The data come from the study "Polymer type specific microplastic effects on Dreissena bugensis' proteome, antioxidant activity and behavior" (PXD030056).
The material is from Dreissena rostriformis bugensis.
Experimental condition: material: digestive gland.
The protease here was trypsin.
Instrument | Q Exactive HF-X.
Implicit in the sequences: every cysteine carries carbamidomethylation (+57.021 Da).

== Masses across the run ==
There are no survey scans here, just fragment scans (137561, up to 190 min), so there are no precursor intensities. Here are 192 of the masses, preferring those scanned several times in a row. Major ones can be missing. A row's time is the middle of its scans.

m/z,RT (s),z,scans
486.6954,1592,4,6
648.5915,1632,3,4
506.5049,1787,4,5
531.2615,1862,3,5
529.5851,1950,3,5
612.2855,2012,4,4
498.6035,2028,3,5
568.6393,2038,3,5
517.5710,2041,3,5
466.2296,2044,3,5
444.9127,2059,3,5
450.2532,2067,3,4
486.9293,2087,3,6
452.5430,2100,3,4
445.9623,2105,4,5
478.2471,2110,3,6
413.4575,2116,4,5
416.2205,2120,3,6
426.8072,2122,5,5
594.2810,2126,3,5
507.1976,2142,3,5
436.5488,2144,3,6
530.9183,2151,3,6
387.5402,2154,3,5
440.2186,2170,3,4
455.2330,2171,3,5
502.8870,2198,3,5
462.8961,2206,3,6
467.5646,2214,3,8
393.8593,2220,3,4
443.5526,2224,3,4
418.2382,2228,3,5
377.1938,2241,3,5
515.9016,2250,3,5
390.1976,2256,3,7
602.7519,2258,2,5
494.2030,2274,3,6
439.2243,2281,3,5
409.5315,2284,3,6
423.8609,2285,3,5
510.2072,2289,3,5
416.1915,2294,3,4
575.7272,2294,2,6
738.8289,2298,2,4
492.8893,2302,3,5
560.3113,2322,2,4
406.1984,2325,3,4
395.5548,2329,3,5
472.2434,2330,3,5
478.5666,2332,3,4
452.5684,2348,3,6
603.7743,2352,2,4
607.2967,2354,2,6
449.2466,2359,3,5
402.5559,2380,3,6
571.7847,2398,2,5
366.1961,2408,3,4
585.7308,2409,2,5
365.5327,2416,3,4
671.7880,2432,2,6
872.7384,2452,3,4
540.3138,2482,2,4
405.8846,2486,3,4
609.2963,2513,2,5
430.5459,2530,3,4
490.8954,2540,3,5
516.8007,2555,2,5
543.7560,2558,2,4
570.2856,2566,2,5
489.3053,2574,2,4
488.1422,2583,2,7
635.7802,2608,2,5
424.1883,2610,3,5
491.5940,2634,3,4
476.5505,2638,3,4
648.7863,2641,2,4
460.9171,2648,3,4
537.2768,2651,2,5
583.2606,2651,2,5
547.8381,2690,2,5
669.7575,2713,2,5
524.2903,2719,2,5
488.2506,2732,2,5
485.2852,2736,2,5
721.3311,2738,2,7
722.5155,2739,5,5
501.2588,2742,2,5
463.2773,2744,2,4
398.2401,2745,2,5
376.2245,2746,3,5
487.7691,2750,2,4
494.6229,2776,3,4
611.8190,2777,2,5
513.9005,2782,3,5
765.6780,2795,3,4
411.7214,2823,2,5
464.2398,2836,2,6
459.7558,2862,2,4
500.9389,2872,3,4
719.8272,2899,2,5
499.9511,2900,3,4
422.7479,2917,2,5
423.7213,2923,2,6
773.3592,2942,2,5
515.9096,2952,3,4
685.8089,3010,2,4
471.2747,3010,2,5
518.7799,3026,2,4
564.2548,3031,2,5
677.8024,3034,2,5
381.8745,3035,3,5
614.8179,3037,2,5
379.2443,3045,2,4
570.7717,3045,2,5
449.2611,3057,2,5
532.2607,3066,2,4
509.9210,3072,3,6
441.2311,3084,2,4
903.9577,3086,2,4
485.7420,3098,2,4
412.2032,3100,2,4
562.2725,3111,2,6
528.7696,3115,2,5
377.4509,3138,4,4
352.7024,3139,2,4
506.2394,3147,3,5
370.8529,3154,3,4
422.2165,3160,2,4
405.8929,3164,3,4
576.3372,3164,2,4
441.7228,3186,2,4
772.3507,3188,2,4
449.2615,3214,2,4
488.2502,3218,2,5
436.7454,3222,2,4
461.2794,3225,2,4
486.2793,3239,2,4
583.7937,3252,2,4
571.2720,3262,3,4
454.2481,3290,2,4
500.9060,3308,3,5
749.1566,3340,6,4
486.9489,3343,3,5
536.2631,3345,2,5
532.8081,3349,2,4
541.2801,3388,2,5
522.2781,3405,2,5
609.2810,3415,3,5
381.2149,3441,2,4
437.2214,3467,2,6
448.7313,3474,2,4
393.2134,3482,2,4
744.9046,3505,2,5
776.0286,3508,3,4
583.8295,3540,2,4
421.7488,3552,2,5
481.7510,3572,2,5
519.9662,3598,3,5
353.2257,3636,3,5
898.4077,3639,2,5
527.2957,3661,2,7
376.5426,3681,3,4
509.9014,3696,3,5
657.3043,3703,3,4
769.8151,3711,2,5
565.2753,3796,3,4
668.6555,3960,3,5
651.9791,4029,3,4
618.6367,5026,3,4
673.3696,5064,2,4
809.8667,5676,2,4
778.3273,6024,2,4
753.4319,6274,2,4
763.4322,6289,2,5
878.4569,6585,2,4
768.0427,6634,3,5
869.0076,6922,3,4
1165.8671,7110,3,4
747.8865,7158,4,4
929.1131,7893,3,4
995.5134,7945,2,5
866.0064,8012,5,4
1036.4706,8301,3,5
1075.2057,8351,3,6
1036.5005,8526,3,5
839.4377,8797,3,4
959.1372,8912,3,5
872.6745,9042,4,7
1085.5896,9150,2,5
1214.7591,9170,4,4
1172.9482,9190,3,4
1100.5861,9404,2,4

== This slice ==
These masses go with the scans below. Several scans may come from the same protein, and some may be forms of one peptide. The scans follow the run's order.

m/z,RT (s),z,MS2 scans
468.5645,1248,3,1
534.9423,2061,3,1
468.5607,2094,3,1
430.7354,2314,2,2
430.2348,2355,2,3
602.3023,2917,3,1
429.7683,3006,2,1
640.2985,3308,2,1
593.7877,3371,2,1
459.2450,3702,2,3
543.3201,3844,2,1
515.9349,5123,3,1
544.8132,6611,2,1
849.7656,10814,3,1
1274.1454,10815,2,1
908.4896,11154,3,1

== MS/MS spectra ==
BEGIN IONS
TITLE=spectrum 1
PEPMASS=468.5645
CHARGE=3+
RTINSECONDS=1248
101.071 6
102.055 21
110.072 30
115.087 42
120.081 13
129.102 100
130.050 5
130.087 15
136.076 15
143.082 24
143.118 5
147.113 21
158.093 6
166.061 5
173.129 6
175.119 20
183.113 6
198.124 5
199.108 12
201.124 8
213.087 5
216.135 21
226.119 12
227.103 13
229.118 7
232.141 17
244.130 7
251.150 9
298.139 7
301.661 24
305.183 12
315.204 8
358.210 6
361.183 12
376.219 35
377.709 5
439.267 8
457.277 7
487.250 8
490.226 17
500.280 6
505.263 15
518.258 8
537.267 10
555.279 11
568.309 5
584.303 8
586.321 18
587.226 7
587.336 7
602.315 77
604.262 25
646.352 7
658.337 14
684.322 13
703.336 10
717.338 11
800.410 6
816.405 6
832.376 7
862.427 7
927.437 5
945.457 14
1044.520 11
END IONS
Ions assigned: 175.119 is y1+ +R, 232.141 is y2+ +G, 361.183 is y3+ +E, 490.226 is y4+ +E, 604.262 is y5+ +N, 703.336 is y6+ +V, 832.376 is y7+ +E, 945.457 is y8+ +L, 800.410 is b7+, 158.093 is y1-NH3+, 927.437 is y8-H2O+, 555.279 is b5-NH3+, 684.322 is b6-NH3+, 101.071 is a1+, 102.055 is Imm-E
Assignment: QSDKLEVNEEGR
Confidence: 0.99

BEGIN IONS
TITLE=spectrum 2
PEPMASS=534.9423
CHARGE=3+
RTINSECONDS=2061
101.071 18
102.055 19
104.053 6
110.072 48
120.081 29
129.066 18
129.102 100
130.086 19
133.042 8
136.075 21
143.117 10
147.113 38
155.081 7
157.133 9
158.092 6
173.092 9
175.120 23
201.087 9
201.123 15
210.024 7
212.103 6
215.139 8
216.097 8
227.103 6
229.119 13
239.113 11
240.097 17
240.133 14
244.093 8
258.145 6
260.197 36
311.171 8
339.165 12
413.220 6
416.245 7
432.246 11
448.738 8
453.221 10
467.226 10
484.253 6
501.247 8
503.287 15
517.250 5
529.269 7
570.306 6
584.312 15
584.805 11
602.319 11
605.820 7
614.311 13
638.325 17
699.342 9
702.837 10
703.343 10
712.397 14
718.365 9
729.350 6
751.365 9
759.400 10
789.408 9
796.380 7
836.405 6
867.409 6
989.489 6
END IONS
Ions assigned: 147.113 is y1+ +K, 260.197 is y2+ +L, 432.246 is y4+ +GD, 503.287 is y5+ +A, 718.365 is y7+ +SQ, 789.408 is y8+ +A, 989.489 is y10+ +AE, 614.311 is b12++, 129.102 is y1-H2O+, 130.086 is y1-NH3+, 239.113 is b2-H2O+, 240.097 is b2-NH3+, 339.165 is b3-NH3+, 467.226 is b4-H2O+, 796.380 is b7-NH3+, 867.409 is b8-NH3+, 101.071 is a1+, 244.093 is int(AGD), 102.055 is Imm-E
Assignment: QQVEKAEASQAGDLK as its M+1 isotope
Confidence: 0.99

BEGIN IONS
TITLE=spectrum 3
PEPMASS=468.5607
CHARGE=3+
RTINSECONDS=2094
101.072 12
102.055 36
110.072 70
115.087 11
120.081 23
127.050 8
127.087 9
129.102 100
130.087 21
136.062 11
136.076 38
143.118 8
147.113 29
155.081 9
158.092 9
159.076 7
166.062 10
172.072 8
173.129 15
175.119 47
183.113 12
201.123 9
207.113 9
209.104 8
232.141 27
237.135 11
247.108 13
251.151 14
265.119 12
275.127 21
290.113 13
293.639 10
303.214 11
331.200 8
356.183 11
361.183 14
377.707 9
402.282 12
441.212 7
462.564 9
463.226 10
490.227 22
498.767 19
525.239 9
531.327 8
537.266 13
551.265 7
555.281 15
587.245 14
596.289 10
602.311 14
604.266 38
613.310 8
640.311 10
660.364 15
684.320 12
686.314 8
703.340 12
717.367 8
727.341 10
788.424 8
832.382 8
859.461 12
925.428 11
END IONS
The same precursor as scan 1, but 14 min later. Shared peaks include scan 1's y1+, y2+, y3+, y4+, y5+, y6+ and y7+.
Ions assigned: 175.119 is y1+ +R, 232.141 is y2+ +G, 361.183 is y3+ +E, 490.227 is y4+ +E, 604.266 is y5+ +N, 703.340 is y6+ +V, 832.382 is y7+ +E, 158.092 is y1-NH3+, 587.245 is y5-NH3+, 686.314 is y6-NH3+, 441.212 is b4-H2O+, 555.281 is b5-NH3+, 684.320 is b6-NH3+, 101.072 is a1+, 462.564 is precursor-H2O+++, 102.055 is Imm-E
Assignment: QSDKLEVNEEGR
Confidence: 0.90

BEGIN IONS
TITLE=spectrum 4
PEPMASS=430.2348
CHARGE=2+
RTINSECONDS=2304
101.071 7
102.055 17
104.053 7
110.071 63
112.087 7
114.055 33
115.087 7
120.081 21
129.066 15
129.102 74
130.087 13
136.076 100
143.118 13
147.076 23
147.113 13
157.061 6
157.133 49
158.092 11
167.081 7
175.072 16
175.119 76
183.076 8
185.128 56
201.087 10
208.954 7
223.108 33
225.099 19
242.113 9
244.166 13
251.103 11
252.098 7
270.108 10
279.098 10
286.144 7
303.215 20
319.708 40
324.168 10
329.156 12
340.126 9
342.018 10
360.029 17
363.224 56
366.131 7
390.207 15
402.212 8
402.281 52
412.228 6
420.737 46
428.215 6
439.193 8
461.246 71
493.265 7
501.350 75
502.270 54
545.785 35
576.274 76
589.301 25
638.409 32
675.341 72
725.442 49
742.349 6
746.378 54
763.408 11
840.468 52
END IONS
Ions assigned: 175.119 is y1+ +R, 390.207 is y3+ +SQ, 461.246 is y4+ +A, 576.274 is y5+ +D, 675.341 is y6+ +V, 185.128 is b2+ +AI, 158.092 is y1-NH3+, 157.133 is a2+, 101.071 is Imm-Q, 112.087 is Imm-R-NH3
Assignment: AIVDASQR
Confidence: 0.85
Alternative assignments: something else 0.15

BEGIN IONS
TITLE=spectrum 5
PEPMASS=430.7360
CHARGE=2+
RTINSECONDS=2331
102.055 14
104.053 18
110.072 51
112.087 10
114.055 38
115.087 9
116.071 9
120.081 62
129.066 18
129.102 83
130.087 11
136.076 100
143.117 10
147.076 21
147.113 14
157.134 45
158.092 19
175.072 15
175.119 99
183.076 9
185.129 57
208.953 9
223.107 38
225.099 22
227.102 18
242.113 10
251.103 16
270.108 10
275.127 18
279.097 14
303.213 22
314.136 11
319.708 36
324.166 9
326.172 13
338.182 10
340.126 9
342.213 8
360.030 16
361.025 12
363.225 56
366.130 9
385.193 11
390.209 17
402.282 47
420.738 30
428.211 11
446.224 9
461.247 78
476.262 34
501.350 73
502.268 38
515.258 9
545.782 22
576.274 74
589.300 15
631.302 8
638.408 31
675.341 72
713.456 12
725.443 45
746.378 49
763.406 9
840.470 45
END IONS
Ions assigned: 175.119 is y1+ +R, 390.209 is y3+ +SQ, 461.247 is y4+ +A, 576.274 is y5+ +D, 675.341 is y6+ +V, 185.129 is b2+ +AI, 158.092 is y1-NH3+, 157.134 is a2+, 112.087 is Imm-R-NH3
Assignment: AIVDASQR as its M+1 isotope
Confidence: 0.99

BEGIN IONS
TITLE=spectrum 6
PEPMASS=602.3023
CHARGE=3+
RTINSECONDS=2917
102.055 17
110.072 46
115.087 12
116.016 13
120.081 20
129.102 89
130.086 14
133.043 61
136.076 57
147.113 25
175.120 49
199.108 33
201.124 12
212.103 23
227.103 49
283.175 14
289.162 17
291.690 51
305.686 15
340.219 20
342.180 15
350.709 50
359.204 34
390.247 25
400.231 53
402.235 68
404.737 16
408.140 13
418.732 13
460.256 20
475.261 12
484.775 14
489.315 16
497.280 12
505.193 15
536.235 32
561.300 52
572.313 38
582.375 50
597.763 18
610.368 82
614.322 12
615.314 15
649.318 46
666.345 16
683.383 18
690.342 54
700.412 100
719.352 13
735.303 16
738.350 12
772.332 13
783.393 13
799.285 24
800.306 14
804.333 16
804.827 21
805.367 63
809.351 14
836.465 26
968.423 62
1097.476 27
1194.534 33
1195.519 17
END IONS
Ions assigned: 175.120 is y1+ +R, 359.204 is y3+ +PS, 460.256 is y4+ +T, 561.300 is y5+ +T, 690.342 is y6+ +E, 805.367 is y7+ +D, 968.423 is y8+ +Y, 1097.476 is y9+ +E, 1194.534 is y10+ +P, 597.763 is y10++, 400.231 is b3+ +RKN(deam), 497.280 is b4+ +P, 610.368 is b5+ +L, 305.686 is b5++, 836.465 is b7+ +PE, 418.732 is b7++, 342.180 is y3-NH3+, 582.375 is a5+, 408.140 is int(EYD), 505.193 is int(PEYD), 102.055 is Imm-E, 136.076 is Imm-Y
Assignment: RKN(deam)PLPEYDETTPSR as its M+1 isotope
Confidence: 0.90

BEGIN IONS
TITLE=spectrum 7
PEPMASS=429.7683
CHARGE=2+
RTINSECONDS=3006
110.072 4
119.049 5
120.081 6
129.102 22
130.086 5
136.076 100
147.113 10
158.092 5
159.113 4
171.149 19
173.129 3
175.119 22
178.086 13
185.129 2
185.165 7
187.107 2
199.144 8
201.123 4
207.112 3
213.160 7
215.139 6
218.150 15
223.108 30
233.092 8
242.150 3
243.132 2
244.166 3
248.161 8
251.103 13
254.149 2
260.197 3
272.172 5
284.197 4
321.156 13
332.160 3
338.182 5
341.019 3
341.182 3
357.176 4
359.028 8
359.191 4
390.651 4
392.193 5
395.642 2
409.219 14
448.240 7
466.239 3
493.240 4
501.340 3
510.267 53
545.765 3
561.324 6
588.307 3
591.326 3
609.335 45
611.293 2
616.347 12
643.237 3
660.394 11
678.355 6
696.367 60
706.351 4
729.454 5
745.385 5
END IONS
Ions assigned: 147.113 is y1+ +K, 248.161 is y2+ +T, 448.240 is y4+ +AE, 561.324 is y5+ +L, 660.394 is y6+ +V, 199.144 is b2+ +VV, 129.102 is y1-H2O+, 130.086 is y1-NH3+, 359.191 is y3-H2O+, 171.149 is a2+
Assignment: VVVLAETK
Confidence: 0.90

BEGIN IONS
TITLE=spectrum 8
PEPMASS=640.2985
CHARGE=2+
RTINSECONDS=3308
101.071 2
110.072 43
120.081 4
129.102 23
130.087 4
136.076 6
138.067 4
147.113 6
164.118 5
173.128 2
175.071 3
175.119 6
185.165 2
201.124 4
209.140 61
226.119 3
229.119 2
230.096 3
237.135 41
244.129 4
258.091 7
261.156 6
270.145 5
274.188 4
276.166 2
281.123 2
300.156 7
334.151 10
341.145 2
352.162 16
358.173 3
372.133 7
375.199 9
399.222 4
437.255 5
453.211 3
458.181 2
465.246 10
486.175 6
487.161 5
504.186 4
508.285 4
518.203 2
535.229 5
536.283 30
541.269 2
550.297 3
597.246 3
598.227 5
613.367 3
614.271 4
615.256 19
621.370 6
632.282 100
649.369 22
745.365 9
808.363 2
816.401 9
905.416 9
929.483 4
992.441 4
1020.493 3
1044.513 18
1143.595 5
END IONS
Ions assigned: 147.113 is y1+ +K, 261.156 is y2+ +N, 808.363 is y7+, 905.416 is y8+ +P, 453.211 is y8++, 992.441 is y9+ +S, 175.071 is b2+ +SS, 129.102 is y1-H2O+, 130.087 is y1-NH3+, 244.129 is y2-NH3+, 270.145 is b3-H2O+, 120.081 is Imm-F
Assignment: SSLSPNNFDGNK
Confidence: 0.85
Alternative assignments: something else 0.15

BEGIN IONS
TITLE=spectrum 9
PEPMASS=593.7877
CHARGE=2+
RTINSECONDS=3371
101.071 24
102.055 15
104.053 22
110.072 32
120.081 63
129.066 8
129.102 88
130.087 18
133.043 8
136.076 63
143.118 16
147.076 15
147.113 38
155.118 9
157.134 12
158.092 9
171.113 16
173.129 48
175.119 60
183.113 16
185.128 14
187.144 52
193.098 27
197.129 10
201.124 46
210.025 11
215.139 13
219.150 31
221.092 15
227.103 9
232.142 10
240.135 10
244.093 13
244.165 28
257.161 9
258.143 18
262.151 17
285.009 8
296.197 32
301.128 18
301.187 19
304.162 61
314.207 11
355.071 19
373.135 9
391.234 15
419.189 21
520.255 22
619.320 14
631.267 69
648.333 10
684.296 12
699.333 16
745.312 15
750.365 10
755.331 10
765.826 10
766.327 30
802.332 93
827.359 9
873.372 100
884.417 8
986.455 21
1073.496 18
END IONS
Ions assigned: 175.119 is y1+ +R, 304.162 is y2+ +E, 419.189 is y3+ +D, 631.267 is y5+ +PD, 745.312 is y6+ +N, 802.332 is y7+ +G, 873.372 is y8+ +A, 986.455 is y9+ +I, 1073.496 is y10+ +S, 201.124 is b2+ +LS, 314.207 is b3+ +I, 158.092 is y1-NH3+, 183.113 is b2-H2O+, 296.197 is b3-H2O+, 173.129 is a2+, 102.055 is Imm-E
Assignment: LSIAGNPDDER
Confidence: 0.99

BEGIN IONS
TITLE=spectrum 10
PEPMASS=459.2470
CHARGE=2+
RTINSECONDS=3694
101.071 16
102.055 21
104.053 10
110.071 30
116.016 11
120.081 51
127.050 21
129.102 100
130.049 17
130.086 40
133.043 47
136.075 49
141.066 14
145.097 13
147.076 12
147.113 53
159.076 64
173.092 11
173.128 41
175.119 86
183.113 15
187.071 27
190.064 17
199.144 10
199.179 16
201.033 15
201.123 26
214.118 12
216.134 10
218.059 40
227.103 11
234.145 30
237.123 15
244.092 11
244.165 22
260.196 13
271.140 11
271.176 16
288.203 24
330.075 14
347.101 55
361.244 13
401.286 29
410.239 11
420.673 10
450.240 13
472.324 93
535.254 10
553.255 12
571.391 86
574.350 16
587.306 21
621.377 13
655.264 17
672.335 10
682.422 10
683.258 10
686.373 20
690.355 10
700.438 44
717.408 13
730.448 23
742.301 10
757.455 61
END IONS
Ions assigned: 175.119 is y1+ +R, 288.203 is y2+ +I, 401.286 is y3+ +L, 472.324 is y4+ +A, 571.391 is y5+ +V, 700.438 is y6+ +E, 757.455 is y7+ +G, 218.059 is b2+ +CG, 347.101 is b3+ +E, 271.176 is y2-NH3+, 682.422 is y6-H2O+, 133.043 is a1+, 190.064 is a2+, 450.240 is precursor-H2O++, 102.055 is Imm-E
Assignment: CGEVALIR
Confidence: 0.99

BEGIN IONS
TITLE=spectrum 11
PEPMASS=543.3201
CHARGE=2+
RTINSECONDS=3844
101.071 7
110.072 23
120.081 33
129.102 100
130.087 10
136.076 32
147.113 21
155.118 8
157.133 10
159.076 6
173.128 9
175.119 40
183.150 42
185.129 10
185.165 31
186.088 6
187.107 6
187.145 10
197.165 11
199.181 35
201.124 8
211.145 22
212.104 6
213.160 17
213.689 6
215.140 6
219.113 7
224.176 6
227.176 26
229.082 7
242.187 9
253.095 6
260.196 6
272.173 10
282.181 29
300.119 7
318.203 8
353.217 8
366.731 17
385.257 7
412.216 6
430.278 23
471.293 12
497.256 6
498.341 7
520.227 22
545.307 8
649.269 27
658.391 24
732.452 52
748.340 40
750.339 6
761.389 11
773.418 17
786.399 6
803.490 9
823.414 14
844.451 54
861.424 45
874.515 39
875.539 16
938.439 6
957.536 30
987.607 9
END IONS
Ions assigned: 175.119 is y1+ +R, 430.278 is y4+ +GVV, 545.307 is y5+ +D, 658.391 is y6+ +L, 773.418 is y7+ +D, 844.451 is y8+ +A, 957.536 is y9+ +L, 242.187 is b2+ +KL, 224.176 is b2-H2O+
Assignment: KLADLDGVVR
Confidence: 0.99
Probable second peptide in the scan: LIIVEGCQR [z=2] - 227.176 is b2+, 520.227 is y4+, 649.269 is y5+, 748.340 is y6+, 861.424 is y7+

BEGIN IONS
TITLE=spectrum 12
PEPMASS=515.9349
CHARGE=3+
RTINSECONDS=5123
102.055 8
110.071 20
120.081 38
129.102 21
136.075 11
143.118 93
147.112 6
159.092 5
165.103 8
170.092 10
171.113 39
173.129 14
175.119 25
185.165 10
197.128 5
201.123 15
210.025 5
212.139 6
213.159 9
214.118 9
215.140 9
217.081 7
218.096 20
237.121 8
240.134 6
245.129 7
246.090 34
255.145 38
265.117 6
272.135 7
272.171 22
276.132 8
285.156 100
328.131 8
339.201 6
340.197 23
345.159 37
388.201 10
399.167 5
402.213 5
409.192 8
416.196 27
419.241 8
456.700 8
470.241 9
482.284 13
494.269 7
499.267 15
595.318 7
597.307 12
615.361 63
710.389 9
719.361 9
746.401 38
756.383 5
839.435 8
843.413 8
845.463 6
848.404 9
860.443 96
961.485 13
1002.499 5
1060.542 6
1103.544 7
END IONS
Ions assigned: 175.119 is y1+ +R, 482.284 is y4+ +GIH, 597.307 is y5+ +D, 710.389 is y6+ +L, 839.435 is y7+ +E, 1002.499 is y8+ +Y, 1103.544 is y9+ +T, 201.123 is b2+ +LS, 173.129 is a2+, 102.055 is Imm-E, 110.071 is Imm-H, 136.075 is Imm-Y
Assignment: LSEITYELDGIHR
Confidence: 0.90

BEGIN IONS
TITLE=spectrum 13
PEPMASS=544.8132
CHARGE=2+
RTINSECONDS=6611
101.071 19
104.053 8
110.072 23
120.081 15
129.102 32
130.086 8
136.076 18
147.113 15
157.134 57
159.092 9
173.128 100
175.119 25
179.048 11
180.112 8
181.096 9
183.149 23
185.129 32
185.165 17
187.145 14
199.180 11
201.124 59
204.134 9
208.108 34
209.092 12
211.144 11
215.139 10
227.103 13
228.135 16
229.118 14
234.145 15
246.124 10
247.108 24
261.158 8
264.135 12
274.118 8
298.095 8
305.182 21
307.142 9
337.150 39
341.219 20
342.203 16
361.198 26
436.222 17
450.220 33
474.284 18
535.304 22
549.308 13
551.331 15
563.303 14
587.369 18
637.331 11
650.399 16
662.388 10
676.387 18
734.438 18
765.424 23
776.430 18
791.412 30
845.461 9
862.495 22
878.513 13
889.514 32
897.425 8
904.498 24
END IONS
Ions assigned: 147.113 is y1+ +K, 234.145 is y2+ +S, 450.220 is y4+ +SE, 563.303 is y5+ +I, 676.387 is y6+ +L, 791.412 is y7+ +D, 904.498 is y8+ +L, 185.129 is b2+ +AL, 129.102 is y1-H2O+, 130.086 is y1-NH3+, 157.134 is a2+
Assignment: ALLDLISESK
Confidence: 0.99
Probable second peptide in the scan: QPQFLIWR [z=2] - 175.119 is y1+, 361.198 is y2+, 474.284 is y3+, 587.369 is y4+, 734.438 is y5+, 862.495 is y6+

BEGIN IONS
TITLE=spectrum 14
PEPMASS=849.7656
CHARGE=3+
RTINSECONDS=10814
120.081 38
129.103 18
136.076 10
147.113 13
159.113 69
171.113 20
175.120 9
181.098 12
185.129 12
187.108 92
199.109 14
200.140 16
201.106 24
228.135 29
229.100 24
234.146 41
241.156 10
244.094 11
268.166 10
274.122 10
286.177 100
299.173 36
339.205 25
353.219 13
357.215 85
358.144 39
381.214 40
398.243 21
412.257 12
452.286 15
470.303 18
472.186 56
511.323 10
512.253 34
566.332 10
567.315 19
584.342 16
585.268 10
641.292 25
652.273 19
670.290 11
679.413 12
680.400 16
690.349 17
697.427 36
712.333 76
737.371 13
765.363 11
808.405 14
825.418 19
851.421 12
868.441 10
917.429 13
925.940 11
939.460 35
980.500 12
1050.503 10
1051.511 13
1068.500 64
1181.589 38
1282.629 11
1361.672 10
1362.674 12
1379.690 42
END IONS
Ions assigned: 147.113 is y1+ +K, 234.146 is y2+ +S, 381.214 is y3+ +F, 512.253 is y4+ +M, 641.292 is y5+ +E, 712.333 is y6+ +A, 825.418 is y7+ +I, 939.460 is y8+ +N, 1068.500 is y9+ +E, 1181.589 is y10+ +I, 1282.629 is y11+ +T, 1379.690 is y12+ +P, 690.349 is y12++, 925.940 is y16++, 187.108 is b2+ +SV, 286.177 is b3+ +V, 357.215 is b4+ +A, 470.303 is b5+ +I, 584.342 is b6+ +N, 697.427 is b7+ +L, 129.103 is y1-H2O+, 1050.503 is y9-H2O+, 1361.672 is y12-H2O+, 1362.674 is y12-NH3+, 917.429 is y16-NH3++, 268.166 is b3-H2O+, 339.205 is b4-H2O+, 452.286 is b5-H2O+, 566.332 is b6-H2O+, 567.315 is b6-NH3+, 679.413 is b7-H2O+, 680.400 is b7-NH3+, 159.113 is a2+, 171.113 is int(VA), 181.098 is int(PT-H2O), 185.129 is int(AI), 199.109 is int(PT), 200.140 is int(IN-CO), 201.106 is int(PM-CO), 228.135 is int(IN), 229.100 is int(PM), 244.094 is int(EN), 299.173 is int(AIN), 358.144 is int(PME), 398.243 is int(VAIN), 412.257 is int(AINL), 472.186 is int(PMEN), 670.290 is int(PMENPT), 120.081 is Imm-F, 1051.511 is y9-H2O+ iso1
Assignment: SVVAINLPMENPTIENIAEMFSK
Confidence: 0.99

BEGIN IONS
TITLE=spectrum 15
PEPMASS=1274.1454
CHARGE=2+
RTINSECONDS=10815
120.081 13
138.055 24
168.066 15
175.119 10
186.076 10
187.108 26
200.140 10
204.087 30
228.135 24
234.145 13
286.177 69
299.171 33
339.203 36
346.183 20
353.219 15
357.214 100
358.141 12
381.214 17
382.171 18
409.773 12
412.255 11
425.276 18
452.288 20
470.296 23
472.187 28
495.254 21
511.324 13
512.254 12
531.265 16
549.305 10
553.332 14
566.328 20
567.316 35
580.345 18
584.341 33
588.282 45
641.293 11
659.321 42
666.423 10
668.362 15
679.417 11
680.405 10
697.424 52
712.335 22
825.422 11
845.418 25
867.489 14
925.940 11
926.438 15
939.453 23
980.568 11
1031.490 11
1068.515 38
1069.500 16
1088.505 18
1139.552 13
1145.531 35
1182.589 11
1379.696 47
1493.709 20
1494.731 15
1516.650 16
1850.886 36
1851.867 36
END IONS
Same neutral mass as scan 14, at another charge and at about the same time. The peaks in common include scan 14's y4+, y5+, y6+, y7+, y8+, y9+, y12+ and y16++.
Ions assigned: 234.145 is y2+ +SK, 381.214 is y3+ +F, 512.254 is y4+ +M, 641.293 is y5+ +E, 712.335 is y6+ +A, 825.422 is y7+ +I, 939.453 is y8+ +N, 1068.515 is y9+ +E, 1379.696 is y12+ +PTI, 1850.886 is y16+, 925.940 is y16++, 187.108 is b2+ +SV, 286.177 is b3+ +V, 357.214 is b4+ +A, 470.296 is b5+ +I, 584.341 is b6+ +N, 697.424 is b7+ +L, 339.203 is b4-H2O+, 452.288 is b5-H2O+, 566.328 is b6-H2O+, 567.316 is b6-NH3+, 679.417 is b7-H2O+, 680.405 is b7-NH3+, 200.140 is int(IN-CO), 228.135 is int(IN), 299.171 is int(AIN), 358.141 is int(PME), 412.255 is int(AINL), 472.187 is int(PMEN), 668.362 is int(PTIENI), 120.081 is Imm-F, 926.438 is y16++ iso1
Assignment: SVVAINLPMENPTIENIAEMFSK
Confidence: 0.99

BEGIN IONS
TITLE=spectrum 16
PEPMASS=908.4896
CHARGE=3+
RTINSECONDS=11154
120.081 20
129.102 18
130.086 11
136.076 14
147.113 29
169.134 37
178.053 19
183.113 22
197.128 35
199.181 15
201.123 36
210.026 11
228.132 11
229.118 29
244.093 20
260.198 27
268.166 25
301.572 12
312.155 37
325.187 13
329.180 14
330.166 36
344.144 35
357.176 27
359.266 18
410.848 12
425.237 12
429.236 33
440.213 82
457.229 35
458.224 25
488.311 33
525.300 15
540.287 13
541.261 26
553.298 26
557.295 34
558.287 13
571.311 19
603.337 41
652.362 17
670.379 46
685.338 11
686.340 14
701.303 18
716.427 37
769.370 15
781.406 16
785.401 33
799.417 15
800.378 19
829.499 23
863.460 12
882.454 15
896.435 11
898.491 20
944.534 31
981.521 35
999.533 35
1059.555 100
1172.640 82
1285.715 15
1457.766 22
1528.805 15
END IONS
Ions assigned: 147.113 is y1+ +K, 260.198 is y2+ +I, 359.266 is y3+ +V, 488.311 is y4+ +E, 603.337 is y5+ +D, 716.427 is y6+ +I, 829.499 is y7+ +I, 944.534 is y8+ +D, 1059.555 is y9+ +D, 1172.640 is y10+ +I, 1285.715 is y11+ +I, 1457.766 is y13+ +GD, 1528.805 is y14+ +A, 201.123 is b2+ +VT, 330.166 is b3+ +E, 429.236 is b4+ +V, 557.295 is b5+ +Q, 670.379 is b6+ +I, 785.401 is b7+ +D, 898.491 is b8+ +I, 999.533 is b9+ +T, 129.102 is y1-H2O+, 130.086 is y1-NH3+, 183.113 is b2-H2O+, 312.155 is b3-H2O+, 652.362 is b6-H2O+, 981.521 is b9-H2O+, 169.134 is int(PV-CO), 197.128 is int(PV), 228.132 is int(VQ), 229.118 is int(EV), 244.093 is int(AGD), 268.166 is int(PVA), 325.187 is int(PVAG), 344.144 is int(IDD), 357.176 is int(EVQ), 440.213 is int(PVAGD), 457.229 is int(DIID), 458.224 is int(TEVQ), 553.298 is int(PVAGDI)
Assignment: VTEVQIDITPVAGDIIDDIIDEVIK
Confidence: 0.99

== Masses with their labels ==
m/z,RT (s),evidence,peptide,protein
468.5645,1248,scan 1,QSDKLEVNEEGR,La-related protein 6 (A0A9D4QK00)
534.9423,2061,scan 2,QQVEKAEASQAGDLK as its M+1 isotope,Protein kinase domain-containing protein (A0A9D4BTK8)
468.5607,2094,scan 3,QSDKLEVNEEGR,La-related protein 6 (A0A9D4QK00)
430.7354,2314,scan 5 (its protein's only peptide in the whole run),AIVDASQR as its M+1 isotope,Uncharacterized protein (A0A9D4GIV3) (rests on one peptide)
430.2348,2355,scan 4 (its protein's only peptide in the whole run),AIVDASQR,Uncharacterized protein (A0A9D4GIV3) (rests on one peptide)
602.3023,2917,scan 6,RKN(deam)PLPEYDETTPSR as its M+1 isotope,La-related protein 6 (A0A9D4QK00)
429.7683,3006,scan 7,VVVLAETK,La-related protein 6 (A0A9D4QK00)
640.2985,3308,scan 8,SSLSPNNFDGNK,La-related protein 6 (A0A9D4QK00)
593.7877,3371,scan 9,LSIAGNPDDER,Protein kinase domain-containing protein (A0A9D4BTK8)
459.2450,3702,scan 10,CGEVALIR,La-related protein 6 (A0A9D4QK00)
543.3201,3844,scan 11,KLADLDGVVR,La-related protein 6 (A0A9D4QK00)
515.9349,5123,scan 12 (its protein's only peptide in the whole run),LSEITYELDGIHR,BAG family molecular chaperone regulator 1 (A0A9D4M2P3) (rests on one peptide)
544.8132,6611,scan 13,ALLDLISESK,Protein kinase domain-containing protein (A0A9D4BTK8)
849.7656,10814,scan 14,SVVAINLPMENPTIENIAEMFSK,La-related protein 6 (A0A9D4QK00)
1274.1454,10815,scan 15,SVVAINLPMENPTIENIAEMFSK,La-related protein 6 (A0A9D4QK00)
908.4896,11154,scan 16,VTEVQIDITPVAGDIIDDIIDEVIK,Protein kinase domain-containing protein (A0A9D4BTK8)

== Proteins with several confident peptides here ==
- Scans 1, 3, 6, 7, 8, 10, 11, 14 and 15: 7 peptides of La-related protein 6 (DPMN_107588, A0A9D4QK00, Dreissena polymorpha). These scans cover residues 153-164, 168-213, 270-277, 341-352 and 460-469 of its 493 residues.
- Scans 2, 9, 13 and 16: 4 peptides of Protein kinase domain-containing protein (DPMN_067471, A0A9D4BTK8, Dreissena polymorpha). These scans cover residues 302-311, 535-559, 967-981 and 1172-1182 of its 1267 residues.